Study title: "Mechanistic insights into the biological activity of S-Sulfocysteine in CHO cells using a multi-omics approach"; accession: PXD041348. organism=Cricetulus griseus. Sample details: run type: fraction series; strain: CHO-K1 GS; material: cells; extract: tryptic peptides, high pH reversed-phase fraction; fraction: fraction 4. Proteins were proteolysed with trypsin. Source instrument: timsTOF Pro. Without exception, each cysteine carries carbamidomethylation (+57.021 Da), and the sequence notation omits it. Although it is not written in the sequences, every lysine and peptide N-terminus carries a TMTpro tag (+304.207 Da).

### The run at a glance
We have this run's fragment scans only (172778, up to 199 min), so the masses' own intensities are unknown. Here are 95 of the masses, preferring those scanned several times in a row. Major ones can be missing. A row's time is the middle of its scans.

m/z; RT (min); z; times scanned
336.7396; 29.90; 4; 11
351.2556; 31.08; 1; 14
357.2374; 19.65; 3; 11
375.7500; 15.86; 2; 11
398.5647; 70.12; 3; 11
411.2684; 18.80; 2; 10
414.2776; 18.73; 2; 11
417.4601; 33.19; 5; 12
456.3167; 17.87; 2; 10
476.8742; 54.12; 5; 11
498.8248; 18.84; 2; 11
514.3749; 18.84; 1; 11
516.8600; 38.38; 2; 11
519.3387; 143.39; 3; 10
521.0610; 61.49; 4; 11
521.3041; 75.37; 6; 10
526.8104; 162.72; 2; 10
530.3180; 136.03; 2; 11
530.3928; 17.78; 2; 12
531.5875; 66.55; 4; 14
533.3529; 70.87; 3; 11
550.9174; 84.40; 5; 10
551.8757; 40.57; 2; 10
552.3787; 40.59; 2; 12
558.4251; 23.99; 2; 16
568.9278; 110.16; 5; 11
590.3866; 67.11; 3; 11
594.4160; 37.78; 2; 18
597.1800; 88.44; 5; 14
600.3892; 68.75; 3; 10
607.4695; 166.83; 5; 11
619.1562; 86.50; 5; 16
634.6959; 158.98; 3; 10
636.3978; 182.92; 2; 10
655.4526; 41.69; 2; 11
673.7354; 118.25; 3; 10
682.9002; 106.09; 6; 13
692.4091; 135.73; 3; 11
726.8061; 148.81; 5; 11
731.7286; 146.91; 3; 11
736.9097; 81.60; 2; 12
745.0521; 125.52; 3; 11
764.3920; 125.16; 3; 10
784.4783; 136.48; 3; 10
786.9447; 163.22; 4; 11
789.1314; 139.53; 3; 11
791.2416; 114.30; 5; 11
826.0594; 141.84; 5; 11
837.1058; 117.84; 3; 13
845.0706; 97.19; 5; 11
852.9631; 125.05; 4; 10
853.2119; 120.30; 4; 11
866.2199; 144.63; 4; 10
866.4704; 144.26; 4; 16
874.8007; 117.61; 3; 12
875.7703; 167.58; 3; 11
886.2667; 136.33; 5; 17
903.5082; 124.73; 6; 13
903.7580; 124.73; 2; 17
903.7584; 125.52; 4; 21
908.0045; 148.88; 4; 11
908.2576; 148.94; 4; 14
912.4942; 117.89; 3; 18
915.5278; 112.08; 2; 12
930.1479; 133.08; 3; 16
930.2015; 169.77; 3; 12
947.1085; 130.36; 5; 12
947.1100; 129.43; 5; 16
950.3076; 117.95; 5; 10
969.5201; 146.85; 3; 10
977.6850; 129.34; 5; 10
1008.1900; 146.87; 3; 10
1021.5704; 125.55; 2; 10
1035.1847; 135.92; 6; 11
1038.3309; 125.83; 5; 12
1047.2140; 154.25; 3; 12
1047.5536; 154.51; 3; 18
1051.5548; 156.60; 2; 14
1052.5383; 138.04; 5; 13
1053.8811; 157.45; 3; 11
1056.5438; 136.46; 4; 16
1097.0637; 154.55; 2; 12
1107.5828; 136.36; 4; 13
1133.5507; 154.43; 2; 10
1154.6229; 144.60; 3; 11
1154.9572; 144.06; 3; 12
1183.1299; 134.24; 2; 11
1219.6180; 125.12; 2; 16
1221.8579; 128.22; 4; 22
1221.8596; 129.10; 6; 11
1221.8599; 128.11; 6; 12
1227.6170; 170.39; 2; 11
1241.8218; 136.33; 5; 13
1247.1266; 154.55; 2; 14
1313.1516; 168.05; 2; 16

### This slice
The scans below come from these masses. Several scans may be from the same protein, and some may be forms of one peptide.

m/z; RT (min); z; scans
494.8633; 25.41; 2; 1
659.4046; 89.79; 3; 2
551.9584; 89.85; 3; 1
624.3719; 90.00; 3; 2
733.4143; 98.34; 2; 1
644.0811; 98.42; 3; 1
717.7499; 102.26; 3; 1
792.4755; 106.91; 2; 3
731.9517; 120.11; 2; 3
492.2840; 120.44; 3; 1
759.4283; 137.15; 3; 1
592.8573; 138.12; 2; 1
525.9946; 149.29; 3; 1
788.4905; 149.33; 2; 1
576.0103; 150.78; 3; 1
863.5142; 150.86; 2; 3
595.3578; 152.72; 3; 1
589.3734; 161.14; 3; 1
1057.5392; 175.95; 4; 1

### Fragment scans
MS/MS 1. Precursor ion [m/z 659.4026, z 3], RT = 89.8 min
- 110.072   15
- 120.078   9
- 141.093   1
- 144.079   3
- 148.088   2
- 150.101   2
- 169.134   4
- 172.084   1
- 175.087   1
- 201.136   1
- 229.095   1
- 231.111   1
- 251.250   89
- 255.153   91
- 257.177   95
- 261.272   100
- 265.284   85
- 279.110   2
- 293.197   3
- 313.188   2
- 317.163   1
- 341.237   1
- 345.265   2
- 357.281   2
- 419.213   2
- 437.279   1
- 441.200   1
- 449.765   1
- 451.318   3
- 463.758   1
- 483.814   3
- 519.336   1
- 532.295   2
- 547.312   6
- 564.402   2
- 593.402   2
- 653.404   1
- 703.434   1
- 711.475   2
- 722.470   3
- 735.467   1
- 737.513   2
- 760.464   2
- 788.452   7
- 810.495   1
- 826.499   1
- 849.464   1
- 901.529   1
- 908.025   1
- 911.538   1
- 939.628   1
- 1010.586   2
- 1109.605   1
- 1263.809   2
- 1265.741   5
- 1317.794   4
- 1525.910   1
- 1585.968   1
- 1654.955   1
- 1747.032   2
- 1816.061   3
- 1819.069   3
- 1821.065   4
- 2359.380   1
Best candidate: KQTPSDFLK, probability 90%
Source protein: U6 snRNA-associated Sm-like protein LSm6 (Lsm6, G3H9H3)
Peak labels:
- 110.072   15 "unassigned"
- 120.078   9 "immonium F"
- 141.093   1 "unassigned"
- 144.079   3 "unassigned"
- 148.088   2 "unassigned"
- 150.101   2 "unassigned"
- 169.134   4 "unassigned"
- 172.084   1 "unassigned"
- 175.087   1 "unassigned"
- 201.136   1 "unassigned"
- 229.095   1 "unassigned"
- 231.111   1 "unassigned"
- 251.250   89 "unassigned"
- 255.153   91 "unassigned"
- 257.177   95 "unassigned"
- 261.272   100 "unassigned"
- 265.284   85 "unassigned"
- 279.110   2 "unassigned"
- 293.197   3 "unassigned"
- 313.188   2 "unassigned"
- 317.163   1 "unassigned"
- 341.237   1 "unassigned"
- 345.265   2 "unassigned"
- 357.281   2 "unassigned"
- 419.213   2 "unassigned"
- 437.279   1 "unassigned"
- 441.200   1 "unassigned"
- 449.765   1 "unassigned"
- 451.318   3 "y1+"
- 463.758   1 "unassigned"
- 483.814   3 "b3++"
- 519.336   1 "unassigned"
- 532.295   2 "unassigned"
- 547.312   6 "y7-H2O++"
- 564.402   2 "y2+"
- 593.402   2 "unassigned"
- 653.404   1 "precursor-H2O+++"
- 703.434   1 "unassigned"
- 711.475   2 "y3+"
- 722.470   3 "unassigned"
- 735.467   1 "unassigned"
- 737.513   2 "b1+"
- 760.464   2 "unassigned"
- 788.452   7 "unassigned"
- 810.495   1 "unassigned"
- 826.499   1 "y4+"
- 849.464   1 "unassigned"
- 901.529   1 "unassigned"
- 908.025   1 "unassigned"
- 911.538   1 "unassigned"
- 939.628   1 "unassigned"
- 1010.586   2 "y6+"
- 1109.605   1 "unassigned"
- 1263.809   2 "unassigned"
- 1265.741   5 "b6+"
- 1317.794   4 "unassigned"
- 1525.910   1 "b8+"
- 1585.968   1 "unassigned"
- 1654.955   1 "unassigned"
- 1747.032   2 "unassigned"
- 1816.061   3 "unassigned"
- 1819.069   3 "unassigned"
- 1821.065   4 "unassigned"
- 2359.380   1 "unassigned"

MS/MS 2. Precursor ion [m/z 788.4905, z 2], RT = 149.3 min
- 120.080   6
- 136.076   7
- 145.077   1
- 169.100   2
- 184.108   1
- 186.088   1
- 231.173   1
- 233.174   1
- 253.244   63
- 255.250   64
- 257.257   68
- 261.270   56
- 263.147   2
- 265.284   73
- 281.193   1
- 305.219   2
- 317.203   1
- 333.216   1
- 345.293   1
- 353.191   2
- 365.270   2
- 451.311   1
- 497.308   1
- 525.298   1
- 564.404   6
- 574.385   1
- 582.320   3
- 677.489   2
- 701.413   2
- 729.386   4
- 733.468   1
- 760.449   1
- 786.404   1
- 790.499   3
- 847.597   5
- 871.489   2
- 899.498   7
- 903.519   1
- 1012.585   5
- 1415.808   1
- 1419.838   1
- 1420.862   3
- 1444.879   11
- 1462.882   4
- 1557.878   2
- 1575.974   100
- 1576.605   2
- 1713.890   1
Best candidate: GYGFGLIKL, probability 90%
Source protein: Non-selective voltage-gated ion channel VDAC1 (I79_004334, G3H2C6)
Peak labels:
- 120.080   6 "immonium F"
- 136.076   7 "immonium Y"
- 145.077   1 "unassigned"
- 169.100   2 "unassigned"
- 184.108   1 "unassigned"
- 186.088   1 "unassigned"
- 231.173   1 "unassigned"
- 233.174   1 "unassigned"
- 253.244   63 "unassigned"
- 255.250   64 "unassigned"
- 257.257   68 "unassigned"
- 261.270   56 "unassigned"
- 263.147   2 "unassigned"
- 265.284   73 "unassigned"
- 281.193   1 "unassigned"
- 305.219   2 "unassigned"
- 317.203   1 "unassigned"
- 333.216   1 "unassigned"
- 345.293   1 "unassigned"
- 353.191   2 "unassigned"
- 365.270   2 "unassigned"
- 451.311   1 "unassigned"
- 497.308   1 "a2+"
- 525.298   1 "b2+"
- 564.404   6 "y2+"
- 574.385   1 "unassigned"
- 582.320   3 "b3+"
- 677.489   2 "y3+"
- 701.413   2 "unassigned"
- 729.386   4 "b4+"
- 733.468   1 "unassigned"
- 760.449   1 "unassigned"
- 786.404   1 "b5+"
- 790.499   3 "unassigned"
- 847.597   5 "y5+"
- 871.489   2 "unassigned"
- 899.498   7 "b6+"
- 903.519   1 "unassigned"
- 1012.585   5 "b7+"
- 1415.808   1 "unassigned"
- 1419.838   1 "unassigned"
- 1420.862   3 "unassigned"
- 1444.879   11 "b8+"
- 1462.882   4 "unassigned"
- 1557.878   2 "unassigned"
- 1575.974   100 "precursor+"
- 1576.605   2 "unassigned"
- 1713.890   1 "unassigned"

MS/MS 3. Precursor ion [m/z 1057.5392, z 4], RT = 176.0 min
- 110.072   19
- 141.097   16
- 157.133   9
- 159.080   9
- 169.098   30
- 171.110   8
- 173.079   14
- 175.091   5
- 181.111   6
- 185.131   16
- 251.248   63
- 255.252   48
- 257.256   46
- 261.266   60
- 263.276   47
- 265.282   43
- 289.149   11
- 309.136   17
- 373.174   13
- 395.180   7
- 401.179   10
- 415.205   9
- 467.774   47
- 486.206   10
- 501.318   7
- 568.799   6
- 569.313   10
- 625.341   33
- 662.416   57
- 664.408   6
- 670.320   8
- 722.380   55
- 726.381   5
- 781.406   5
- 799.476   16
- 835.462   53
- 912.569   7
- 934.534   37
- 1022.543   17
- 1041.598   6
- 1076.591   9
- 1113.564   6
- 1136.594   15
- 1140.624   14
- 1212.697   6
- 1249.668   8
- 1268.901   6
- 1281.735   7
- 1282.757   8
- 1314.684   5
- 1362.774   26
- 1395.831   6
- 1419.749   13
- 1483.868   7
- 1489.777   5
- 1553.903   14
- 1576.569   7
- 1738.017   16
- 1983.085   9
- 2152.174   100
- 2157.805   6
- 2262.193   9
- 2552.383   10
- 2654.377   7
Best candidate: no confident match

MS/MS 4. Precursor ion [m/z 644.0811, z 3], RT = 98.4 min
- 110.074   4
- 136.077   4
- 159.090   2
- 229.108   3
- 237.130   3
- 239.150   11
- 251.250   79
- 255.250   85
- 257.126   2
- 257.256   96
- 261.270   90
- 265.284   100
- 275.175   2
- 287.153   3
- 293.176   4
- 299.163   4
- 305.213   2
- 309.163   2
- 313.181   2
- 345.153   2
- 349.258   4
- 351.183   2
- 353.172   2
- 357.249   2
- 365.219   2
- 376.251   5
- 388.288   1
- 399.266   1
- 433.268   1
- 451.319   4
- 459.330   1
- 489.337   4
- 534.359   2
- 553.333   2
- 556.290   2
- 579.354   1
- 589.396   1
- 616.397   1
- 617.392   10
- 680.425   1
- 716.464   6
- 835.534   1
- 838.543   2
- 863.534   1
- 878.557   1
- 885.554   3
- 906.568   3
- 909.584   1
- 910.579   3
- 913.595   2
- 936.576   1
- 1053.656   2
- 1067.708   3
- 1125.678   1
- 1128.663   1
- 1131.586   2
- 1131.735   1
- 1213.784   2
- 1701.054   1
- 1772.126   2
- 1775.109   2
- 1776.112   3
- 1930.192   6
Best candidate: ALQVFPSKK, probability 80%
Source protein: Pre-mRNA-processing factor 6 (LOC100767706, A0A8C2MW44), if the peptide is right
Peak labels:
- 110.074   4 "unassigned"
- 136.077   4 "unassigned"
- 159.090   2 "unassigned"
- 229.108   3 "unassigned"
- 237.130   3 "unassigned"
- 239.150   11 "unassigned"
- 251.250   79 "unassigned"
- 255.250   85 "unassigned"
- 257.126   2 "unassigned"
- 257.256   96 "unassigned"
- 261.270   90 "unassigned"
- 265.284   100 "unassigned"
- 275.175   2 "unassigned"
- 287.153   3 "unassigned"
- 293.176   4 "unassigned"
- 299.163   4 "unassigned"
- 305.213   2 "whole tag"
- 309.163   2 "unassigned"
- 313.181   2 "unassigned"
- 345.153   2 "unassigned"
- 349.258   4 "unassigned"
- 351.183   2 "unassigned"
- 353.172   2 "unassigned"
- 357.249   2 "unassigned"
- 365.219   2 "unassigned"
- 376.251   5 "b1+"
- 388.288   1 "unassigned"
- 399.266   1 "unassigned"
- 433.268   1 "unassigned"
- 451.319   4 "y1+"
- 459.330   1 "unassigned"
- 489.337   4 "b2+"
- 534.359   2 "y4++"
- 553.333   2 "unassigned"
- 556.290   2 "unassigned"
- 579.354   1 "unassigned"
- 589.396   1 "a3+"
- 616.397   1 "unassigned"
- 617.392   10 "b3+"
- 680.425   1 "unassigned"
- 716.464   6 "b4+"
- 835.534   1 "a5+"
- 838.543   2 "unassigned"
- 863.534   1 "b5+"
- 878.557   1 "unassigned"
- 885.554   3 "unassigned"
- 906.568   3 "unassigned"
- 909.584   1 "unassigned"
- 910.579   3 "unassigned"
- 913.595   2 "unassigned"
- 936.576   1 "unassigned"
- 1053.656   2 "unassigned"
- 1067.708   3 "y4+"
- 1125.678   1 "unassigned"
- 1128.663   1 "unassigned"
- 1131.586   2 "unassigned"
- 1131.735   1 "unassigned"
- 1213.784   2 "unassigned"
- 1701.054   1 "unassigned"
- 1772.126   2 "unassigned"
- 1775.109   2 "unassigned"
- 1776.112   3 "unassigned"
- 1930.192   6 "unassigned"

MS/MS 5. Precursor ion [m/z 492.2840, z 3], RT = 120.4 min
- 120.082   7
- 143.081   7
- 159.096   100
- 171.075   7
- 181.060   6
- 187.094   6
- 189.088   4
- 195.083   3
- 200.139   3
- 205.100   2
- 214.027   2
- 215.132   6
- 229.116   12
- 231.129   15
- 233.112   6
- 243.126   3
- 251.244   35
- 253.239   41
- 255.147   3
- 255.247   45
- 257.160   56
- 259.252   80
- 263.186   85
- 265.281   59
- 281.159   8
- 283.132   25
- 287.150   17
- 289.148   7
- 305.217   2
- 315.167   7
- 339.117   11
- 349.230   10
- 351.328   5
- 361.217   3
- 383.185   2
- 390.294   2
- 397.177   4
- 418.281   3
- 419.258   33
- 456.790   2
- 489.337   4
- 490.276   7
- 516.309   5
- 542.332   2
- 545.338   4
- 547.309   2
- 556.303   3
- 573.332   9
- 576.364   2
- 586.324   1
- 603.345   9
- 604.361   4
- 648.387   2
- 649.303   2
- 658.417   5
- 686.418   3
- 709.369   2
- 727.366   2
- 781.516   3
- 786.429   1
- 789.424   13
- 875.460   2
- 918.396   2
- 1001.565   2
Best candidate: NPGLWLESVR, probability 99%
Source protein: Pre-mRNA-processing factor 6 (LOC100767706, A0A8C2MW44)
Peak labels:
- 120.082   7 "unassigned"
- 143.081   7 "unassigned"
- 159.096   100 "unassigned"
- 171.075   7 "unassigned"
- 181.060   6 "unassigned"
- 187.094   6 "unassigned"
- 189.088   4 "unassigned"
- 195.083   3 "unassigned"
- 200.139   3 "unassigned"
- 205.100   2 "unassigned"
- 214.027   2 "unassigned"
- 215.132   6 "unassigned"
- 229.116   12 "unassigned"
- 231.129   15 "unassigned"
- 233.112   6 "unassigned"
- 243.126   3 "unassigned"
- 251.244   35 "unassigned"
- 253.239   41 "unassigned"
- 255.147   3 "unassigned"
- 255.247   45 "unassigned"
- 257.160   56 "y2-NH3+"
- 259.252   80 "unassigned"
- 263.186   85 "unassigned"
- 265.281   59 "unassigned"
- 281.159   8 "unassigned"
- 283.132   25 "unassigned"
- 287.150   17 "unassigned"
- 289.148   7 "unassigned"
- 305.217   2 "unassigned"
- 315.167   7 "unassigned"
- 339.117   11 "unassigned"
- 349.230   10 "unassigned"
- 351.328   5 "unassigned"
- 361.217   3 "y3+"
- 383.185   2 "unassigned"
- 390.294   2 "unassigned"
- 397.177   4 "unassigned"
- 418.281   3 "unassigned"
- 419.258   33 "b1+"
- 456.790   2 "unassigned"
- 489.337   4 "unassigned"
- 490.276   7 "unassigned"
- 516.309   5 "b2+"
- 542.332   2 "unassigned"
- 545.338   4 "a3+"
- 547.309   2 "unassigned"
- 556.303   3 "b3-NH3+"
- 573.332   9 "b3+"
- 576.364   2 "unassigned"
- 586.324   1 "y5-NH3+"
- 603.345   9 "y5+"
- 604.361   4 "unassigned"
- 648.387   2 "unassigned"
- 649.303   2 "unassigned"
- 658.417   5 "a4+"
- 686.418   3 "b4+"
- 709.369   2 "unassigned"
- 727.366   2 "unassigned"
- 781.516   3 "unassigned"
- 786.429   1 "unassigned"
- 789.424   13 "y6+"
- 875.460   2 "unassigned"
- 918.396   2 "unassigned"
- 1001.565   2 "unassigned"

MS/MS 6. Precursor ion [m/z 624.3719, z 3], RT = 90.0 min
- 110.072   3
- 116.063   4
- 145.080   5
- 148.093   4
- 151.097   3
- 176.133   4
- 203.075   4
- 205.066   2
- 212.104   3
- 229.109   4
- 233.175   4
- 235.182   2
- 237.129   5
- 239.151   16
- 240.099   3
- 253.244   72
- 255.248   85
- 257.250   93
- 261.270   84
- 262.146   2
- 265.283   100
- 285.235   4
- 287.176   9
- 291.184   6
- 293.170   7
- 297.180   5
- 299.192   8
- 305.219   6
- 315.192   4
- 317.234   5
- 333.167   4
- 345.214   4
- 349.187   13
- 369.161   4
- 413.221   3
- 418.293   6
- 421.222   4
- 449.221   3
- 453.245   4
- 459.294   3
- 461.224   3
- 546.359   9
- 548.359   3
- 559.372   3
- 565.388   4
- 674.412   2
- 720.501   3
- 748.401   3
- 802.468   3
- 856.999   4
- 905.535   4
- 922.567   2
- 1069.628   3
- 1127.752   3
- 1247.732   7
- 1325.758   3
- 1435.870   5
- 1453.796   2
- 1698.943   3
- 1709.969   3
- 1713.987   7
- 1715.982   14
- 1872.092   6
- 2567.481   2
Best candidate: IQQQFSDLKR, probability 90%
Source protein: Pre-mRNA-processing factor 6 (LOC100767706, A0A8C2MW44)
Peak labels:
- 110.072   3 "unassigned"
- 116.063   4 "unassigned"
- 145.080   5 "unassigned"
- 148.093   4 "unassigned"
- 151.097   3 "unassigned"
- 176.133   4 "unassigned"
- 203.075   4 "unassigned"
- 205.066   2 "unassigned"
- 212.104   3 "unassigned"
- 229.109   4 "unassigned"
- 233.175   4 "unassigned"
- 235.182   2 "unassigned"
- 237.129   5 "unassigned"
- 239.151   16 "unassigned"
- 240.099   3 "unassigned"
- 253.244   72 "unassigned"
- 255.248   85 "unassigned"
- 257.250   93 "unassigned"
- 261.270   84 "unassigned"
- 262.146   2 "unassigned"
- 265.283   100 "unassigned"
- 285.235   4 "unassigned"
- 287.176   9 "unassigned"
- 291.184   6 "unassigned"
- 293.170   7 "unassigned"
- 297.180   5 "unassigned"
- 299.192   8 "unassigned"
- 305.219   6 "unassigned"
- 315.192   4 "unassigned"
- 317.234   5 "unassigned"
- 333.167   4 "unassigned"
- 345.214   4 "unassigned"
- 349.187   13 "unassigned"
- 369.161   4 "unassigned"
- 413.221   3 "unassigned"
- 418.293   6 "b1+"
- 421.222   4 "unassigned"
- 449.221   3 "unassigned"
- 453.245   4 "unassigned"
- 459.294   3 "unassigned"
- 461.224   3 "unassigned"
- 546.359   9 "b2+"
- 548.359   3 "unassigned"
- 559.372   3 "unassigned"
- 565.388   4 "unassigned"
- 674.412   2 "b3+"
- 720.501   3 "y3+"
- 748.401   3 "unassigned"
- 802.468   3 "b4+"
- 856.999   4 "unassigned"
- 905.535   4 "y5-NH3+"
- 922.567   2 "y5+"
- 1069.628   3 "y6+"
- 1127.752   3 "unassigned"
- 1247.732   7 "unassigned"
- 1325.758   3 "y8+"
- 1435.870   5 "unassigned"
- 1453.796   2 "y9+"
- 1698.943   3 "unassigned"
- 1709.969   3 "unassigned"
- 1713.987   7 "unassigned"
- 1715.982   14 "unassigned"
- 1872.092   6 "unassigned"
- 2567.481   2 "unassigned"

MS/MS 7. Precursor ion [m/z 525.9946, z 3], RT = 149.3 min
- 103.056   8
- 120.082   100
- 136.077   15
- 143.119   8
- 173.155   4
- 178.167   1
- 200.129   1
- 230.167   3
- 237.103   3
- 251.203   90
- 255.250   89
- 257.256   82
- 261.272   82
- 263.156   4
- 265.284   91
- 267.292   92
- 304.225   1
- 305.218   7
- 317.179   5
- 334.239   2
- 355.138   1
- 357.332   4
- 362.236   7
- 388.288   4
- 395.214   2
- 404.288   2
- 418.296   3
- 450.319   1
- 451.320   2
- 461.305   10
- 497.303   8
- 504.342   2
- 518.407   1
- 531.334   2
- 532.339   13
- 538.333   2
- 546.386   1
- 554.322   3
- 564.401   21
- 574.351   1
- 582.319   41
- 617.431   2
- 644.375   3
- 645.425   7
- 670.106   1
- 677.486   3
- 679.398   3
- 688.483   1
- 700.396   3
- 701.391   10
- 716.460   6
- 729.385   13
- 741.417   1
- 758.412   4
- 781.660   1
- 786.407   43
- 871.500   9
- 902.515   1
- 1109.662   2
The same neutral mass as scan 2, at another charge and at about the same time. Shared peaks include that scan's b3+, b4+, b5+, y2+ and y3+.
Best candidate: GYGFGLIKL, probability 99%
Source protein: Non-selective voltage-gated ion channel VDAC1 (I79_004334, G3H2C6)
Peak labels:
- 103.056   8 "unassigned"
- 120.082   100 "immonium F"
- 136.077   15 "immonium Y"
- 143.119   8 "unassigned"
- 173.155   4 "unassigned"
- 178.167   1 "unassigned"
- 200.129   1 "unassigned"
- 230.167   3 "unassigned"
- 237.103   3 "unassigned"
- 251.203   90 "unassigned"
- 255.250   89 "unassigned"
- 257.256   82 "unassigned"
- 261.272   82 "unassigned"
- 263.156   4 "unassigned"
- 265.284   91 "unassigned"
- 267.292   92 "unassigned"
- 304.225   1 "unassigned"
- 305.218   7 "unassigned"
- 317.179   5 "unassigned"
- 334.239   2 "a1+"
- 355.138   1 "unassigned"
- 357.332   4 "unassigned"
- 362.236   7 "b1+"
- 388.288   4 "unassigned"
- 395.214   2 "unassigned"
- 404.288   2 "unassigned"
- 418.296   3 "unassigned"
- 450.319   1 "unassigned"
- 451.320   2 "unassigned"
- 461.305   10 "unassigned"
- 497.303   8 "a2+"
- 504.342   2 "unassigned"
- 518.407   1 "unassigned"
- 531.334   2 "unassigned"
- 532.339   13 "unassigned"
- 538.333   2 "unassigned"
- 546.386   1 "unassigned"
- 554.322   3 "a3+"
- 564.401   21 "y2+"
- 574.351   1 "unassigned"
- 582.319   41 "b3+"
- 617.431   2 "unassigned"
- 644.375   3 "unassigned"
- 645.425   7 "unassigned"
- 670.106   1 "unassigned"
- 677.486   3 "y3+"
- 679.398   3 "unassigned"
- 688.483   1 "unassigned"
- 700.396   3 "unassigned"
- 701.391   10 "a4+"
- 716.460   6 "unassigned"
- 729.385   13 "b4+"
- 741.417   1 "unassigned"
- 758.412   4 "a5+"
- 781.660   1 "unassigned"
- 786.407   43 "b5+"
- 871.500   9 "unassigned"
- 902.515   1 "unassigned"
- 1109.662   2 "unassigned"

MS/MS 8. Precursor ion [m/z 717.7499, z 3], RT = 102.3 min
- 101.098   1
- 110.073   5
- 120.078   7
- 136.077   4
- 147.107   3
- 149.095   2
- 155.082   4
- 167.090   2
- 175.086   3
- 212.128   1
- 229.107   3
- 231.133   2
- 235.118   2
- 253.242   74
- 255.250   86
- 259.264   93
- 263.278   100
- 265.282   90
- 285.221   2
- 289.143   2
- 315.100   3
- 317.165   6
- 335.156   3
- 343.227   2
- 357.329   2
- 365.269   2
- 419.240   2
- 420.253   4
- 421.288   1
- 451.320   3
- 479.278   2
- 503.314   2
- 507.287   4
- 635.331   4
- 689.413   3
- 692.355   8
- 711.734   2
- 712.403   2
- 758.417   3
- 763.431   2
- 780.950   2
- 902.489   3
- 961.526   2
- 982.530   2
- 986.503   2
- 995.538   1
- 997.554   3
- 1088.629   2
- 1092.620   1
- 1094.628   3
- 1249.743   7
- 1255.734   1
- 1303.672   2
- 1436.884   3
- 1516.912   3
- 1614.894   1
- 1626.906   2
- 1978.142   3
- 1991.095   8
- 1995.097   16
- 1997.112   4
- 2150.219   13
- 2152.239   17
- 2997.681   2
Best candidate: SENGRLVVQIDNAK, probability 35%
Source protein: Keratin, type I cuticular Ha3-II (I79_019816, G3I8F1) (or a close relative), if the peptide is right
Peak labels:
- 101.098   1 "unassigned"
- 110.073   5 "unassigned"
- 120.078   7 "unassigned"
- 136.077   4 "unassigned"
- 147.107   3 "unassigned"
- 149.095   2 "unassigned"
- 155.082   4 "unassigned"
- 167.090   2 "unassigned"
- 175.086   3 "unassigned"
- 212.128   1 "unassigned"
- 229.107   3 "unassigned"
- 231.133   2 "unassigned"
- 235.118   2 "unassigned"
- 253.242   74 "unassigned"
- 255.250   86 "unassigned"
- 259.264   93 "unassigned"
- 263.278   100 "unassigned"
- 265.282   90 "unassigned"
- 285.221   2 "unassigned"
- 289.143   2 "unassigned"
- 315.100   3 "unassigned"
- 317.165   6 "unassigned"
- 335.156   3 "unassigned"
- 343.227   2 "unassigned"
- 357.329   2 "unassigned"
- 365.269   2 "unassigned"
- 419.240   2 "unassigned"
- 420.253   4 "unassigned"
- 421.288   1 "unassigned"
- 451.320   3 "y1+"
- 479.278   2 "unassigned"
- 503.314   2 "unassigned"
- 507.287   4 "unassigned"
- 635.331   4 "b3+"
- 689.413   3 "unassigned"
- 692.355   8 "b4+"
- 711.734   2 "unassigned"
- 712.403   2 "unassigned"
- 758.417   3 "b11++"
- 763.431   2 "unassigned"
- 780.950   2 "unassigned"
- 902.489   3 "unassigned"
- 961.526   2 "b6+"
- 982.530   2 "unassigned"
- 986.503   2 "unassigned"
- 995.538   1 "unassigned"
- 997.554   3 "unassigned"
- 1088.629   2 "unassigned"
- 1092.620   1 "unassigned"
- 1094.628   3 "unassigned"
- 1249.743   7 "unassigned"
- 1255.734   1 "unassigned"
- 1303.672   2 "unassigned"
- 1436.884   3 "unassigned"
- 1516.912   3 "y11+"
- 1614.894   1 "unassigned"
- 1626.906   2 "unassigned"
- 1978.142   3 "unassigned"
- 1991.095   8 "unassigned"
- 1995.097   16 "unassigned"
- 1997.112   4 "unassigned"
- 2150.219   13 "unassigned"
- 2152.239   17 "unassigned"
- 2997.681   2 "unassigned"

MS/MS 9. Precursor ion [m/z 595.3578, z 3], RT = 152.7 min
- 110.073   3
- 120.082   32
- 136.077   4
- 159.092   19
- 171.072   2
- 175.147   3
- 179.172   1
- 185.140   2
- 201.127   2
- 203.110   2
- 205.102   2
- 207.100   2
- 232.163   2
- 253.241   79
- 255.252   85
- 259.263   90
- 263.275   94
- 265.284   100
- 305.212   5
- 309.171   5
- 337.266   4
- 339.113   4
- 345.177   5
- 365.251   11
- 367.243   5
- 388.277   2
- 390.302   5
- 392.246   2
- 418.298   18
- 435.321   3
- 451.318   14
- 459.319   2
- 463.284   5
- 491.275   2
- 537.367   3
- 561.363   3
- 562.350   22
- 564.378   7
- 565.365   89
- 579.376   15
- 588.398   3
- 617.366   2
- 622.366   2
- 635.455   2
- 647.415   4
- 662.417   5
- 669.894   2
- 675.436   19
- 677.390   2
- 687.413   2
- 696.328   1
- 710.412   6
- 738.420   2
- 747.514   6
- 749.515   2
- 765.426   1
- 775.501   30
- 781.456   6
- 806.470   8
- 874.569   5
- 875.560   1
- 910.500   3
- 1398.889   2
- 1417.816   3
Best candidate: LFPIVEAMQK, probability 99%
Source protein: Arf-GAP with coiled-coil, ANK repeat and PH domain-containing protein (I79_000610, G3GSJ5)
Peak labels:
- 110.073   3 "unassigned"
- 120.082   32 "immonium F"
- 136.077   4 "unassigned"
- 159.092   19 "unassigned"
- 171.072   2 "unassigned"
- 175.147   3 "unassigned"
- 179.172   1 "unassigned"
- 185.140   2 "unassigned"
- 201.127   2 "unassigned"
- 203.110   2 "unassigned"
- 205.102   2 "unassigned"
- 207.100   2 "unassigned"
- 232.163   2 "unassigned"
- 253.241   79 "unassigned"
- 255.252   85 "unassigned"
- 259.263   90 "unassigned"
- 263.275   94 "unassigned"
- 265.284   100 "unassigned"
- 305.212   5 "whole tag"
- 309.171   5 "unassigned"
- 337.266   4 "unassigned"
- 339.113   4 "unassigned"
- 345.177   5 "unassigned"
- 365.251   11 "unassigned"
- 367.243   5 "unassigned"
- 388.277   2 "unassigned"
- 390.302   5 "a1+"
- 392.246   2 "unassigned"
- 418.298   18 "b1+"
- 435.321   3 "unassigned"
- 451.318   14 "y1+"
- 459.319   2 "unassigned"
- 463.284   5 "unassigned"
- 491.275   2 "unassigned"
- 537.367   3 "a2+"
- 561.363   3 "y2-H2O+"
- 562.350   22 "y2-NH3+"
- 564.378   7 "unassigned"
- 565.365   89 "b2+"
- 579.376   15 "y2+"
- 588.398   3 "unassigned"
- 617.366   2 "unassigned"
- 622.366   2 "unassigned"
- 635.455   2 "unassigned"
- 647.415   4 "unassigned"
- 662.417   5 "b3+"
- 669.894   2 "unassigned"
- 675.436   19 "unassigned"
- 677.390   2 "unassigned"
- 687.413   2 "unassigned"
- 696.328   1 "unassigned"
- 710.412   6 "y3+"
- 738.420   2 "unassigned"
- 747.514   6 "unassigned"
- 749.515   2 "unassigned"
- 765.426   1 "unassigned"
- 775.501   30 "b4+"
- 781.456   6 "y4+"
- 806.470   8 "unassigned"
- 874.569   5 "b5+"
- 875.560   1 "unassigned"
- 910.500   3 "y5+"
- 1398.889   2 "unassigned"
- 1417.816   3 "unassigned"

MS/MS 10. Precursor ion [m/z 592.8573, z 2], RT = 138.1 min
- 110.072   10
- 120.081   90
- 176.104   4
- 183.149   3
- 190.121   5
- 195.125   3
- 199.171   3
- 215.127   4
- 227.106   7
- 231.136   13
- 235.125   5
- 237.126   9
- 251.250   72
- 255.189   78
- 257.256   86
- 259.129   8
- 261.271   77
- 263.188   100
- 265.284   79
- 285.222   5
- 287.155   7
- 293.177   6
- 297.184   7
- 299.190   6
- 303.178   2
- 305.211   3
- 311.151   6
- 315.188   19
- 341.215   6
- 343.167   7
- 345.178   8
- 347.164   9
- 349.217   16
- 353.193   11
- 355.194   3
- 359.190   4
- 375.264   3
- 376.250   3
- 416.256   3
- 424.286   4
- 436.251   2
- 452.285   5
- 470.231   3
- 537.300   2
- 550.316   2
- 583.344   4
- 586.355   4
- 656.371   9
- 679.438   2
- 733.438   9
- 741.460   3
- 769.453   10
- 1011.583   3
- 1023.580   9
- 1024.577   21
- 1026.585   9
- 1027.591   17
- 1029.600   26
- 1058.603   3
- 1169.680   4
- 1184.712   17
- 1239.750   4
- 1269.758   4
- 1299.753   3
Best candidate: FFGLLAGR, probability 90%
Source protein: Pre-mRNA-splicing factor CWC22 homolog (Cwc22, A0A8C2MGD7)
Peak labels:
- 110.072   10 "unassigned"
- 120.081   90 "immonium F"
- 176.104   4 "unassigned"
- 183.149   3 "unassigned"
- 190.121   5 "unassigned"
- 195.125   3 "unassigned"
- 199.171   3 "unassigned"
- 215.127   4 "unassigned"
- 227.106   7 "unassigned"
- 231.136   13 "unassigned"
- 235.125   5 "unassigned"
- 237.126   9 "unassigned"
- 251.250   72 "unassigned"
- 255.189   78 "unassigned"
- 257.256   86 "unassigned"
- 259.129   8 "unassigned"
- 261.271   77 "unassigned"
- 263.188   100 "unassigned"
- 265.284   79 "unassigned"
- 285.222   5 "unassigned"
- 287.155   7 "unassigned"
- 293.177   6 "unassigned"
- 297.184   7 "unassigned"
- 299.190   6 "unassigned"
- 303.178   2 "y3+"
- 305.211   3 "unassigned"
- 311.151   6 "unassigned"
- 315.188   19 "unassigned"
- 341.215   6 "unassigned"
- 343.167   7 "unassigned"
- 345.178   8 "unassigned"
- 347.164   9 "unassigned"
- 349.217   16 "unassigned"
- 353.193   11 "unassigned"
- 355.194   3 "unassigned"
- 359.190   4 "unassigned"
- 375.264   3 "unassigned"
- 376.250   3 "unassigned"
- 416.256   3 "y4+"
- 424.286   4 "a1+"
- 436.251   2 "unassigned"
- 452.285   5 "b1+"
- 470.231   3 "unassigned"
- 537.300   2 "unassigned"
- 550.316   2 "unassigned"
- 583.344   4 "unassigned"
- 586.355   4 "unassigned"
- 656.371   9 "b3+"
- 679.438   2 "unassigned"
- 733.438   9 "y7+"
- 741.460   3 "a4+"
- 769.453   10 "b4+"
- 1011.583   3 "unassigned"
- 1023.580   9 "unassigned"
- 1024.577   21 "unassigned"
- 1026.585   9 "unassigned"
- 1027.591   17 "unassigned"
- 1029.600   26 "unassigned"
- 1058.603   3 "unassigned"
- 1169.680   4 "unassigned"
- 1184.712   17 "precursor+"
- 1239.750   4 "unassigned"
- 1269.758   4 "unassigned"
- 1299.753   3 "unassigned"

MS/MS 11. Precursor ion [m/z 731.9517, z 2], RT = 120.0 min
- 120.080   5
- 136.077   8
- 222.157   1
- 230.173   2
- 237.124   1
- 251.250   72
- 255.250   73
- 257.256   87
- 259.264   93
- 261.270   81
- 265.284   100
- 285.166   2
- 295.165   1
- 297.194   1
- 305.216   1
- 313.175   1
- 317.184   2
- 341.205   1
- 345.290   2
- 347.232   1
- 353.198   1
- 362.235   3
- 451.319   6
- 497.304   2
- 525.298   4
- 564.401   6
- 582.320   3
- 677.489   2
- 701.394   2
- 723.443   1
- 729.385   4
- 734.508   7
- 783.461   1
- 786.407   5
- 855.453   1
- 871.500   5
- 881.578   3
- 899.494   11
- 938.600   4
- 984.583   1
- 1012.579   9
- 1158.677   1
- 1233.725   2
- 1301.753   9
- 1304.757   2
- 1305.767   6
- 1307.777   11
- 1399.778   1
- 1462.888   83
Compared with scan 7, the neutral mass is about 113.07 Da lighter. Recurring here: that scan's b1+, b3+, b4+ and b5+. Moved by the same mass: scan 7's y2+ to 451.319 (y1+ here), y3+ to 564.401 (y2+ here).
Best candidate: GYGFGLIK, probability 90%
Source protein: Non-selective voltage-gated ion channel VDAC1 (I79_004334, G3H2C6)
Peak labels:
- 120.080   5 "immonium F"
- 136.077   8 "immonium Y"
- 222.157   1 "unassigned"
- 230.173   2 "unassigned"
- 237.124   1 "unassigned"
- 251.250   72 "unassigned"
- 255.250   73 "unassigned"
- 257.256   87 "unassigned"
- 259.264   93 "unassigned"
- 261.270   81 "unassigned"
- 265.284   100 "unassigned"
- 285.166   2 "unassigned"
- 295.165   1 "unassigned"
- 297.194   1 "unassigned"
- 305.216   1 "whole tag"
- 313.175   1 "unassigned"
- 317.184   2 "unassigned"
- 341.205   1 "unassigned"
- 345.290   2 "unassigned"
- 347.232   1 "unassigned"
- 353.198   1 "unassigned"
- 362.235   3 "b1+"
- 451.319   6 "y1+"
- 497.304   2 "a2+"
- 525.298   4 "b2+"
- 564.401   6 "y2+"
- 582.320   3 "b3+"
- 677.489   2 "y3+"
- 701.394   2 "a4+"
- 723.443   1 "precursor-NH3++"
- 729.385   4 "b4+"
- 734.508   7 "y4+"
- 783.461   1 "unassigned"
- 786.407   5 "b5+"
- 855.453   1 "unassigned"
- 871.500   5 "a6+"
- 881.578   3 "y5+"
- 899.494   11 "b6+"
- 938.600   4 "y6+"
- 984.583   1 "a7+"
- 1012.579   9 "b7+"
- 1158.677   1 "unassigned"
- 1233.725   2 "unassigned"
- 1301.753   9 "unassigned"
- 1304.757   2 "unassigned"
- 1305.767   6 "unassigned"
- 1307.777   11 "unassigned"
- 1399.778   1 "unassigned"
- 1462.888   83 "precursor+"

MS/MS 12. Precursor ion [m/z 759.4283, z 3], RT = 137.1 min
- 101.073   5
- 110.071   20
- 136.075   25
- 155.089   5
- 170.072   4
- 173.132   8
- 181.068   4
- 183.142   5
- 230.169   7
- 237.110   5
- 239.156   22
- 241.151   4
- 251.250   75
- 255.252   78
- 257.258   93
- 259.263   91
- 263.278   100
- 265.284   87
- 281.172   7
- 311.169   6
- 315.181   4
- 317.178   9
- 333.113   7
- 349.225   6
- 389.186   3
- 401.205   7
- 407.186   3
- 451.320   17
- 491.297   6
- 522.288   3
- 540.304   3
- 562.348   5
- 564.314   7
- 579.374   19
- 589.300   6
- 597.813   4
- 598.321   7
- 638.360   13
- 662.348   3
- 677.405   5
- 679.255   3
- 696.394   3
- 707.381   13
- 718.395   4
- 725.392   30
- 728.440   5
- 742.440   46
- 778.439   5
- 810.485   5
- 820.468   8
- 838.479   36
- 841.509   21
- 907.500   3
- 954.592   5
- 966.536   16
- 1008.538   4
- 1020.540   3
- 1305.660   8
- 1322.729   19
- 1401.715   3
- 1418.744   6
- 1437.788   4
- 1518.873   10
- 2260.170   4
Best candidate: WFSIQNNQLVYQK, probability 99%
Source protein: Arf-GAP with coiled-coil, ANK repeat and PH domain-containing protein (I79_000610, G3GSJ5)
Peak labels:
- 101.073   5 "unassigned"
- 110.071   20 "unassigned"
- 136.075   25 "immonium Y"
- 155.089   5 "unassigned"
- 170.072   4 "unassigned"
- 173.132   8 "unassigned"
- 181.068   4 "unassigned"
- 183.142   5 "unassigned"
- 230.169   7 "unassigned"
- 237.110   5 "unassigned"
- 239.156   22 "unassigned"
- 241.151   4 "unassigned"
- 251.250   75 "unassigned"
- 255.252   78 "unassigned"
- 257.258   93 "unassigned"
- 259.263   91 "unassigned"
- 263.278   100 "unassigned"
- 265.284   87 "unassigned"
- 281.172   7 "unassigned"
- 311.169   6 "unassigned"
- 315.181   4 "unassigned"
- 317.178   9 "unassigned"
- 333.113   7 "unassigned"
- 349.225   6 "unassigned"
- 389.186   3 "unassigned"
- 401.205   7 "unassigned"
- 407.186   3 "unassigned"
- 451.320   17 "y1+"
- 491.297   6 "b1+"
- 522.288   3 "unassigned"
- 540.304   3 "unassigned"
- 562.348   5 "y2-NH3+"
- 564.314   7 "unassigned"
- 579.374   19 "y2+"
- 589.300   6 "unassigned"
- 597.813   4 "unassigned"
- 598.321   7 "unassigned"
- 638.360   13 "b2+"
- 662.348   3 "unassigned"
- 677.405   5 "unassigned"
- 679.255   3 "unassigned"
- 696.394   3 "unassigned"
- 707.381   13 "b3-H2O+"
- 718.395   4 "unassigned"
- 725.392   30 "b3+"
- 728.440   5 "unassigned"
- 742.440   46 "y3+"
- 778.439   5 "unassigned"
- 810.485   5 "a4+"
- 820.468   8 "b4-H2O+"
- 838.479   36 "b4+"
- 841.509   21 "y4+"
- 907.500   3 "unassigned"
- 954.592   5 "y5+"
- 966.536   16 "b5+"
- 1008.538   4 "unassigned"
- 1020.540   3 "unassigned"
- 1305.660   8 "b8-NH3+"
- 1322.729   19 "unassigned"
- 1401.715   3 "unassigned"
- 1418.744   6 "b9-NH3+"
- 1437.788   4 "unassigned"
- 1518.873   10 "unassigned"
- 2260.170   4 "unassigned"

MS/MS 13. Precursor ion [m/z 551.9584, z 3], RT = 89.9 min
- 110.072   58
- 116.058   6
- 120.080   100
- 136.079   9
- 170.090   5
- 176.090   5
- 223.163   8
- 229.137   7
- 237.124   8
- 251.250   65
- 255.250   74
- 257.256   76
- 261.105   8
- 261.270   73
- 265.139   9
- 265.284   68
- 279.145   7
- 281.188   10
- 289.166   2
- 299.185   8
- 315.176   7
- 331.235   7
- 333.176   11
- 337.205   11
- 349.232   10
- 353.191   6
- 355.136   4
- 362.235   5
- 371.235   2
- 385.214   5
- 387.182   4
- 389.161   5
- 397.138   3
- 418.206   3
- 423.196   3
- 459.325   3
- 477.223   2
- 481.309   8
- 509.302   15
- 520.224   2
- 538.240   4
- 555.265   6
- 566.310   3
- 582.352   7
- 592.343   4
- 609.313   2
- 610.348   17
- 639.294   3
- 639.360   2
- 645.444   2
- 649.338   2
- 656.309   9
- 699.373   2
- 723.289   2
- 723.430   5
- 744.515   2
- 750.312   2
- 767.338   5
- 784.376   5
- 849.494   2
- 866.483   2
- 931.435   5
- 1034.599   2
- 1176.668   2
Best candidate: GFTLFQTHENR, probability 99%
Source protein: dual-specificity kinase (Clk3, A0A8C2MV78)
Peak labels:
- 110.072   58 "immonium H"
- 116.058   6 "unassigned"
- 120.080   100 "immonium F"
- 136.079   9 "unassigned"
- 170.090   5 "unassigned"
- 176.090   5 "unassigned"
- 223.163   8 "unassigned"
- 229.137   7 "unassigned"
- 237.124   8 "unassigned"
- 251.250   65 "unassigned"
- 255.250   74 "unassigned"
- 257.256   76 "unassigned"
- 261.105   8 "unassigned"
- 261.270   73 "unassigned"
- 265.139   9 "unassigned"
- 265.284   68 "unassigned"
- 279.145   7 "unassigned"
- 281.188   10 "unassigned"
- 289.166   2 "y2+"
- 299.185   8 "unassigned"
- 315.176   7 "unassigned"
- 331.235   7 "unassigned"
- 333.176   11 "unassigned"
- 337.205   11 "unassigned"
- 349.232   10 "unassigned"
- 353.191   6 "unassigned"
- 355.136   4 "unassigned"
- 362.235   5 "b1+"
- 371.235   2 "unassigned"
- 385.214   5 "unassigned"
- 387.182   4 "unassigned"
- 389.161   5 "unassigned"
- 397.138   3 "unassigned"
- 418.206   3 "y3+"
- 423.196   3 "unassigned"
- 459.325   3 "unassigned"
- 477.223   2 "unassigned"
- 481.309   8 "a2+"
- 509.302   15 "b2+"
- 520.224   2 "unassigned"
- 538.240   4 "y4-NH3+"
- 555.265   6 "y4+"
- 566.310   3 "unassigned"
- 582.352   7 "a3+"
- 592.343   4 "b3-H2O+"
- 609.313   2 "unassigned"
- 610.348   17 "b3+"
- 639.294   3 "y5-NH3+"
- 639.360   2 "unassigned"
- 645.444   2 "unassigned"
- 649.338   2 "unassigned"
- 656.309   9 "y5+"
- 699.373   2 "unassigned"
- 723.289   2 "unassigned"
- 723.430   5 "b4+"
- 744.515   2 "unassigned"
- 750.312   2 "unassigned"
- 767.338   5 "y6-NH3+"
- 784.376   5 "y6+"
- 849.494   2 "unassigned"
- 866.483   2 "unassigned"
- 931.435   5 "y7+"
- 1034.599   2 "unassigned"
- 1176.668   2 "unassigned"

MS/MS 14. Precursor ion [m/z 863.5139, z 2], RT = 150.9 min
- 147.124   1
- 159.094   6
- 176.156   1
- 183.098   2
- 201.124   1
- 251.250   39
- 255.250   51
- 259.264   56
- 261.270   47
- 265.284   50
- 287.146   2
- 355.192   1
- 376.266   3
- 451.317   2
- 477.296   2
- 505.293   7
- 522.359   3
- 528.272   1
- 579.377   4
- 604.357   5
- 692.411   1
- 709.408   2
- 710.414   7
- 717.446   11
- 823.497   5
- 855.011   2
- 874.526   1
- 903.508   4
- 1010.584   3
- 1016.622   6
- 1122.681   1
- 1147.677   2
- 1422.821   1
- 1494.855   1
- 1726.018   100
Best candidate: AEVLWLMGAK, probability 99%
Source protein: Pre-mRNA-processing factor 6 (LOC100767706, A0A8C2MW44)
Peak labels:
- 147.124   1 "unassigned"
- 159.094   6 "immonium W"
- 176.156   1 "unassigned"
- 183.098   2 "unassigned"
- 201.124   1 "unassigned"
- 251.250   39 "unassigned"
- 255.250   51 "unassigned"
- 259.264   56 "unassigned"
- 261.270   47 "unassigned"
- 265.284   50 "unassigned"
- 287.146   2 "unassigned"
- 355.192   1 "unassigned"
- 376.266   3 "unassigned"
- 451.317   2 "y1+"
- 477.296   2 "a2+"
- 505.293   7 "b2+"
- 522.359   3 "y2+"
- 528.272   1 "unassigned"
- 579.377   4 "y3+"
- 604.357   5 "b3+"
- 692.411   1 "y4-H2O+"
- 709.408   2 "unassigned"
- 710.414   7 "y4+"
- 717.446   11 "b4+"
- 823.497   5 "y5+"
- 855.011   2 "precursor-NH3++"
- 874.526   1 "unassigned"
- 903.508   4 "b5+"
- 1010.584   3 "unassigned"
- 1016.622   6 "b6+"
- 1122.681   1 "y7+"
- 1147.677   2 "unassigned"
- 1422.821   1 "unassigned"
- 1494.855   1 "unassigned"
- 1726.018   100 "precursor+"

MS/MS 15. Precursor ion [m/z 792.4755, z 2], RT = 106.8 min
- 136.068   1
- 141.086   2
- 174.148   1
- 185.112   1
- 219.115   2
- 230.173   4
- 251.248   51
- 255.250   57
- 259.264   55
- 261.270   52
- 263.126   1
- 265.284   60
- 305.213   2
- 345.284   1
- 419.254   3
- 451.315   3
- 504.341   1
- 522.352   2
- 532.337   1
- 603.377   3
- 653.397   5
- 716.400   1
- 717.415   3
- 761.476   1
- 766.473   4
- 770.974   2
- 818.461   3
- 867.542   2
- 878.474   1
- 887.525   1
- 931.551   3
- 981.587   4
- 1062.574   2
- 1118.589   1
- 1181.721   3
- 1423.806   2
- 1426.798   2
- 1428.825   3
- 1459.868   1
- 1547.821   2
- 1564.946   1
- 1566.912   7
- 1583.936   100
Best candidate: NIANTLMAK, probability 90%
Source protein: Pre-mRNA-processing factor 6 (LOC100767706, A0A8C2MW44)
Peak labels:
- 136.068   1 "unassigned"
- 141.086   2 "unassigned"
- 174.148   1 "unassigned"
- 185.112   1 "unassigned"
- 219.115   2 "unassigned"
- 230.173   4 "unassigned"
- 251.248   51 "unassigned"
- 255.250   57 "unassigned"
- 259.264   55 "unassigned"
- 261.270   52 "unassigned"
- 263.126   1 "unassigned"
- 265.284   60 "unassigned"
- 305.213   2 "whole tag"
- 345.284   1 "unassigned"
- 419.254   3 "b1+"
- 451.315   3 "y1+"
- 504.341   1 "a2+"
- 522.352   2 "y2+"
- 532.337   1 "b2+"
- 603.377   3 "b3+"
- 653.397   5 "y3+"
- 716.400   1 "unassigned"
- 717.415   3 "b4+"
- 761.476   1 "unassigned"
- 766.473   4 "y4+"
- 770.974   2 "unassigned"
- 818.461   3 "b5+"
- 867.542   2 "unassigned"
- 878.474   1 "unassigned"
- 887.525   1 "unassigned"
- 931.551   3 "b6+"
- 981.587   4 "unassigned"
- 1062.574   2 "b7+"
- 1118.589   1 "unassigned"
- 1181.721   3 "unassigned"
- 1423.806   2 "unassigned"
- 1426.798   2 "unassigned"
- 1428.825   3 "unassigned"
- 1459.868   1 "unassigned"
- 1547.821   2 "unassigned"
- 1564.946   1 "unassigned"
- 1566.912   7 "unassigned"
- 1583.936   100 "precursor+"

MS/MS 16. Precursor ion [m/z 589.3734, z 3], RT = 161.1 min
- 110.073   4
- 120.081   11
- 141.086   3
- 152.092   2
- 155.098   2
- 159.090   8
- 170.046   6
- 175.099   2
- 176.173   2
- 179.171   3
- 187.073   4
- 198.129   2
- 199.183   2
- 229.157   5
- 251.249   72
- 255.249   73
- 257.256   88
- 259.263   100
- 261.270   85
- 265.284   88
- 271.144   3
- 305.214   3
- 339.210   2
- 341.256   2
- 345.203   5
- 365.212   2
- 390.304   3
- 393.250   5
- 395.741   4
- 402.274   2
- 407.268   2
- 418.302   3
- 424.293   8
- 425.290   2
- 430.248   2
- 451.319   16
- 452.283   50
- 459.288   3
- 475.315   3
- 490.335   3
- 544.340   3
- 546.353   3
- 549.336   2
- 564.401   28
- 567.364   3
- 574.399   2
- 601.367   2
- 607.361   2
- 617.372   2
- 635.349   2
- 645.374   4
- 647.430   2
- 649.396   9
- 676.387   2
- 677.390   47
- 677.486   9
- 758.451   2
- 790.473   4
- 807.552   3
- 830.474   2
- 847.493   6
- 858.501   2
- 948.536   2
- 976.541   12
Best candidate: FPQIGELILK, probability 99%
Source protein: Pre-mRNA-splicing factor CWC22 homolog (Cwc22, A0A8C2MGD7)
Peak labels:
- 110.073   4 "unassigned"
- 120.081   11 "immonium F"
- 141.086   3 "unassigned"
- 152.092   2 "unassigned"
- 155.098   2 "unassigned"
- 159.090   8 "unassigned"
- 170.046   6 "unassigned"
- 175.099   2 "unassigned"
- 176.173   2 "unassigned"
- 179.171   3 "unassigned"
- 187.073   4 "unassigned"
- 198.129   2 "unassigned"
- 199.183   2 "unassigned"
- 229.157   5 "unassigned"
- 251.249   72 "unassigned"
- 255.249   73 "unassigned"
- 257.256   88 "unassigned"
- 259.263   100 "unassigned"
- 261.270   85 "unassigned"
- 265.284   88 "unassigned"
- 271.144   3 "unassigned"
- 305.214   3 "whole tag"
- 339.210   2 "unassigned"
- 341.256   2 "unassigned"
- 345.203   5 "unassigned"
- 365.212   2 "unassigned"
- 390.304   3 "unassigned"
- 393.250   5 "unassigned"
- 395.741   4 "unassigned"
- 402.274   2 "unassigned"
- 407.268   2 "unassigned"
- 418.302   3 "unassigned"
- 424.293   8 "a1+"
- 425.290   2 "unassigned"
- 430.248   2 "unassigned"
- 451.319   16 "y1+"
- 452.283   50 "b1+"
- 459.288   3 "unassigned"
- 475.315   3 "unassigned"
- 490.335   3 "unassigned"
- 544.340   3 "unassigned"
- 546.353   3 "unassigned"
- 549.336   2 "b2+"
- 564.401   28 "y2+"
- 567.364   3 "unassigned"
- 574.399   2 "unassigned"
- 601.367   2 "unassigned"
- 607.361   2 "unassigned"
- 617.372   2 "unassigned"
- 635.349   2 "unassigned"
- 645.374   4 "unassigned"
- 647.430   2 "unassigned"
- 649.396   9 "a3+"
- 676.387   2 "unassigned"
- 677.390   47 "b3+"
- 677.486   9 "y3+"
- 758.451   2 "unassigned"
- 790.473   4 "b4+"
- 807.552   3 "unassigned"
- 830.474   2 "b5-NH3+"
- 847.493   6 "b5+"
- 858.501   2 "unassigned"
- 948.536   2 "unassigned"
- 976.541   12 "b6+"

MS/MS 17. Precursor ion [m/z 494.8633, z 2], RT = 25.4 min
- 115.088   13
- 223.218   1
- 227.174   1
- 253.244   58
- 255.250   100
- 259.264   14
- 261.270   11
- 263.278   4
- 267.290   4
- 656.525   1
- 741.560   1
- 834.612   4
Best candidate: unassigned

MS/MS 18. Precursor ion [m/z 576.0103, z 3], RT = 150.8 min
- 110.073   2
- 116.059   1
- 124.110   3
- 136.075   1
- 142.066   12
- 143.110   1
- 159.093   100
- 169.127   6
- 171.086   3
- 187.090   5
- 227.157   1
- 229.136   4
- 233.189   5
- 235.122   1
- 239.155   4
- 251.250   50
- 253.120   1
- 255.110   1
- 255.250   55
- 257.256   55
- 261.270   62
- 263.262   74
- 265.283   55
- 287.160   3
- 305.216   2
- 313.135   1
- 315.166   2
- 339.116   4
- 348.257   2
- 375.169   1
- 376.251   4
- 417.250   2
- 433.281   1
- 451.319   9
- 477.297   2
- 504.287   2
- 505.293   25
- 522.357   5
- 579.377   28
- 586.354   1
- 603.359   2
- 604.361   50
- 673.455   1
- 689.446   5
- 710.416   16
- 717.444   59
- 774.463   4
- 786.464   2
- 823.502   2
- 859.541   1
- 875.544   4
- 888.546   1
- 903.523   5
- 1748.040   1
The same neutral mass as scan 14, at another charge and at about the same time. The peaks in common include that scan's b3+, b4+, b5+, y1+, y2+, y3+, y4+ and y5+.
Best candidate: AEVLWLMGAK, probability 99%
Source protein: Pre-mRNA-processing factor 6 (LOC100767706, A0A8C2MW44)
Peak labels:
- 110.073   2 "unassigned"
- 116.059   1 "unassigned"
- 124.110   3 "unassigned"
- 136.075   1 "unassigned"
- 142.066   12 "unassigned"
- 143.110   1 "unassigned"
- 159.093   100 "immonium W"
- 169.127   6 "unassigned"
- 171.086   3 "unassigned"
- 187.090   5 "unassigned"
- 227.157   1 "unassigned"
- 229.136   4 "unassigned"
- 233.189   5 "unassigned"
- 235.122   1 "unassigned"
- 239.155   4 "unassigned"
- 251.250   50 "unassigned"
- 253.120   1 "unassigned"
- 255.110   1 "unassigned"
- 255.250   55 "unassigned"
- 257.256   55 "unassigned"
- 261.270   62 "unassigned"
- 263.262   74 "unassigned"
- 265.283   55 "unassigned"
- 287.160   3 "unassigned"
- 305.216   2 "whole tag"
- 313.135   1 "unassigned"
- 315.166   2 "unassigned"
- 339.116   4 "unassigned"
- 348.257   2 "a1+"
- 375.169   1 "unassigned"
- 376.251   4 "b1+"
- 417.250   2 "unassigned"
- 433.281   1 "unassigned"
- 451.319   9 "y1+"
- 477.297   2 "a2+"
- 504.287   2 "unassigned"
- 505.293   25 "b2+"
- 522.357   5 "y2+"
- 579.377   28 "y3+"
- 586.354   1 "b3-H2O+"
- 603.359   2 "unassigned"
- 604.361   50 "b3+"
- 673.455   1 "unassigned"
- 689.446   5 "a4+"
- 710.416   16 "y4+"
- 717.444   59 "b4+"
- 774.463   4 "unassigned"
- 786.464   2 "unassigned"
- 823.502   2 "y5+"
- 859.541   1 "unassigned"
- 875.544   4 "unassigned"
- 888.546   1 "unassigned"
- 903.523   5 "b5+"
- 1748.040   1 "unassigned"

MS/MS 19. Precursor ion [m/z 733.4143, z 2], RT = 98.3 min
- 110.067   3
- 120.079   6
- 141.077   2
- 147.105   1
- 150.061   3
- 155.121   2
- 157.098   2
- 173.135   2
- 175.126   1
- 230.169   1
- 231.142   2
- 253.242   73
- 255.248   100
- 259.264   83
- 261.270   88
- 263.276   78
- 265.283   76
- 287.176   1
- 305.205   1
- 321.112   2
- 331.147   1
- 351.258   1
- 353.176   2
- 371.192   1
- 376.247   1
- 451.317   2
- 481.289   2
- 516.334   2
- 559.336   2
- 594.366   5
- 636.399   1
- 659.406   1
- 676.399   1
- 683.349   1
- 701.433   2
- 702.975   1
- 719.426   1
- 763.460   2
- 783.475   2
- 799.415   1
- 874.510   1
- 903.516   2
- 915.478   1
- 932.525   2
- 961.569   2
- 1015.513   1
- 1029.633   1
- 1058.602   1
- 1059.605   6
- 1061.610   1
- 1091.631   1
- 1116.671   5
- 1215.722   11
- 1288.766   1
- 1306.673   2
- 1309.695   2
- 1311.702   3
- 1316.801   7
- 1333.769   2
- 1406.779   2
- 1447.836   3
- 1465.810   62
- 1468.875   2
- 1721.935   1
Best candidate: AFCFANK, probability 90%
Source protein: Arf-GAP with coiled-coil, ANK repeat and PH domain-containing protein (I79_000610, G3GSJ5)
Peak labels:
- 110.067   3 "unassigned"
- 120.079   6 "immonium F"
- 141.077   2 "unassigned"
- 147.105   1 "unassigned"
- 150.061   3 "unassigned"
- 155.121   2 "unassigned"
- 157.098   2 "unassigned"
- 173.135   2 "unassigned"
- 175.126   1 "unassigned"
- 230.169   1 "unassigned"
- 231.142   2 "unassigned"
- 253.242   73 "unassigned"
- 255.248   100 "unassigned"
- 259.264   83 "unassigned"
- 261.270   88 "unassigned"
- 263.276   78 "unassigned"
- 265.283   76 "unassigned"
- 287.176   1 "unassigned"
- 305.205   1 "unassigned"
- 321.112   2 "unassigned"
- 331.147   1 "unassigned"
- 351.258   1 "unassigned"
- 353.176   2 "unassigned"
- 371.192   1 "unassigned"
- 376.247   1 "b1+"
- 451.317   2 "y1+"
- 481.289   2 "unassigned"
- 516.334   2 "unassigned"
- 559.336   2 "unassigned"
- 594.366   5 "unassigned"
- 636.399   1 "y3+"
- 659.406   1 "unassigned"
- 676.399   1 "unassigned"
- 683.349   1 "b3+"
- 701.433   2 "unassigned"
- 702.975   1 "unassigned"
- 719.426   1 "unassigned"
- 763.460   2 "unassigned"
- 783.475   2 "y4+"
- 799.415   1 "unassigned"
- 874.510   1 "unassigned"
- 903.516   2 "unassigned"
- 915.478   1 "unassigned"
- 932.525   2 "unassigned"
- 961.569   2 "unassigned"
- 1015.513   1 "b6+"
- 1029.633   1 "unassigned"
- 1058.602   1 "unassigned"
- 1059.605   6 "unassigned"
- 1061.610   1 "unassigned"
- 1091.631   1 "unassigned"
- 1116.671   5 "unassigned"
- 1215.722   11 "unassigned"
- 1288.766   1 "unassigned"
- 1306.673   2 "unassigned"
- 1309.695   2 "unassigned"
- 1311.702   3 "unassigned"
- 1316.801   7 "unassigned"
- 1333.769   2 "unassigned"
- 1406.779   2 "unassigned"
- 1447.836   3 "unassigned"
- 1465.810   62 "precursor+"
- 1468.875   2 "unassigned"
- 1721.935   1 "unassigned"

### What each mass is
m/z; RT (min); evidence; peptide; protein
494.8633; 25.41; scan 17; unknown; -
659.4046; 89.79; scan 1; KQTPSDFLK; Lsm6
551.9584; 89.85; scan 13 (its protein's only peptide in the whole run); GFTLFQTHENR; Clk3 (rests on one peptide)
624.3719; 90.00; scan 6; IQQQFSDLKR; Pre-mRNA-processing factor 6 (A0A8C2MW44)
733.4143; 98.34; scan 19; AFCFANK; Arf-GAP with coiled-coil, ANK repeat and PH domain-containing protein (G3GSJ5)
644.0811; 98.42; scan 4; ALQVFPSKK (uncertain); Pre-mRNA-processing factor 6 (A0A8C2MW44), if the peptide is right
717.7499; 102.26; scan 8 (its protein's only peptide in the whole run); SENGRLVVQIDNAK (only a guess); Keratin, type I cuticular Ha3-II (G3I8F1) (or a close relative), if the peptide is right (rests on one peptide)
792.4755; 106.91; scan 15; NIANTLMAK; Pre-mRNA-processing factor 6 (A0A8C2MW44)
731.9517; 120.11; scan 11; GYGFGLIK; Non-selective voltage-gated ion channel VDAC1 (G3H2C6)
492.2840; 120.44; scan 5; NPGLWLESVR; Pre-mRNA-processing factor 6 (A0A8C2MW44)
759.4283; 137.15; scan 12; WFSIQNNQLVYQK; Arf-GAP with coiled-coil, ANK repeat and PH domain-containing protein (G3GSJ5)
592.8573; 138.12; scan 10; FFGLLAGR; Cwc22
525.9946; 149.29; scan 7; GYGFGLIKL; Non-selective voltage-gated ion channel VDAC1 (G3H2C6)
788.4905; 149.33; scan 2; GYGFGLIKL; Non-selective voltage-gated ion channel VDAC1 (G3H2C6)
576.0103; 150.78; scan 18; AEVLWLMGAK; Pre-mRNA-processing factor 6 (A0A8C2MW44)
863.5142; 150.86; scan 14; AEVLWLMGAK; Pre-mRNA-processing factor 6 (A0A8C2MW44)
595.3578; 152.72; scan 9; LFPIVEAMQK; Arf-GAP with coiled-coil, ANK repeat and PH domain-containing protein (G3GSJ5)
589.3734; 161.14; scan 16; FPQIGELILK; Cwc22
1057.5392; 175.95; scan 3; unknown; -

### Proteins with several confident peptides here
- Scans 2, 7 and 11: 2 peptides of Non-selective voltage-gated ion channel VDAC1 (I79_004334, G3H2C6). These scans cover residues 21-29 of its 484 residues.
- Scans 5, 6, 14, 15 and 18: 4 peptides of Pre-mRNA-processing factor 6 (LOC100767706, A0A8C2MW44). These scans cover residues 138-147, 607-616, 776-785 and 794-802 of its 941 residues. Scan 4 may belong here too.
- Scans 9, 12 and 19: 3 peptides of Arf-GAP with coiled-coil, ANK repeat and PH domain-containing protein (I79_000610, G3GSJ5). These scans cover residues 7-13, 229-241 and 640-649 of its 852 residues.
- Scans 10 and 16: 2 peptides of Pre-mRNA-splicing factor CWC22 homolog (Cwc22, A0A8C2MGD7). These scans cover residues 225-234 and 506-513 of its 906 residues.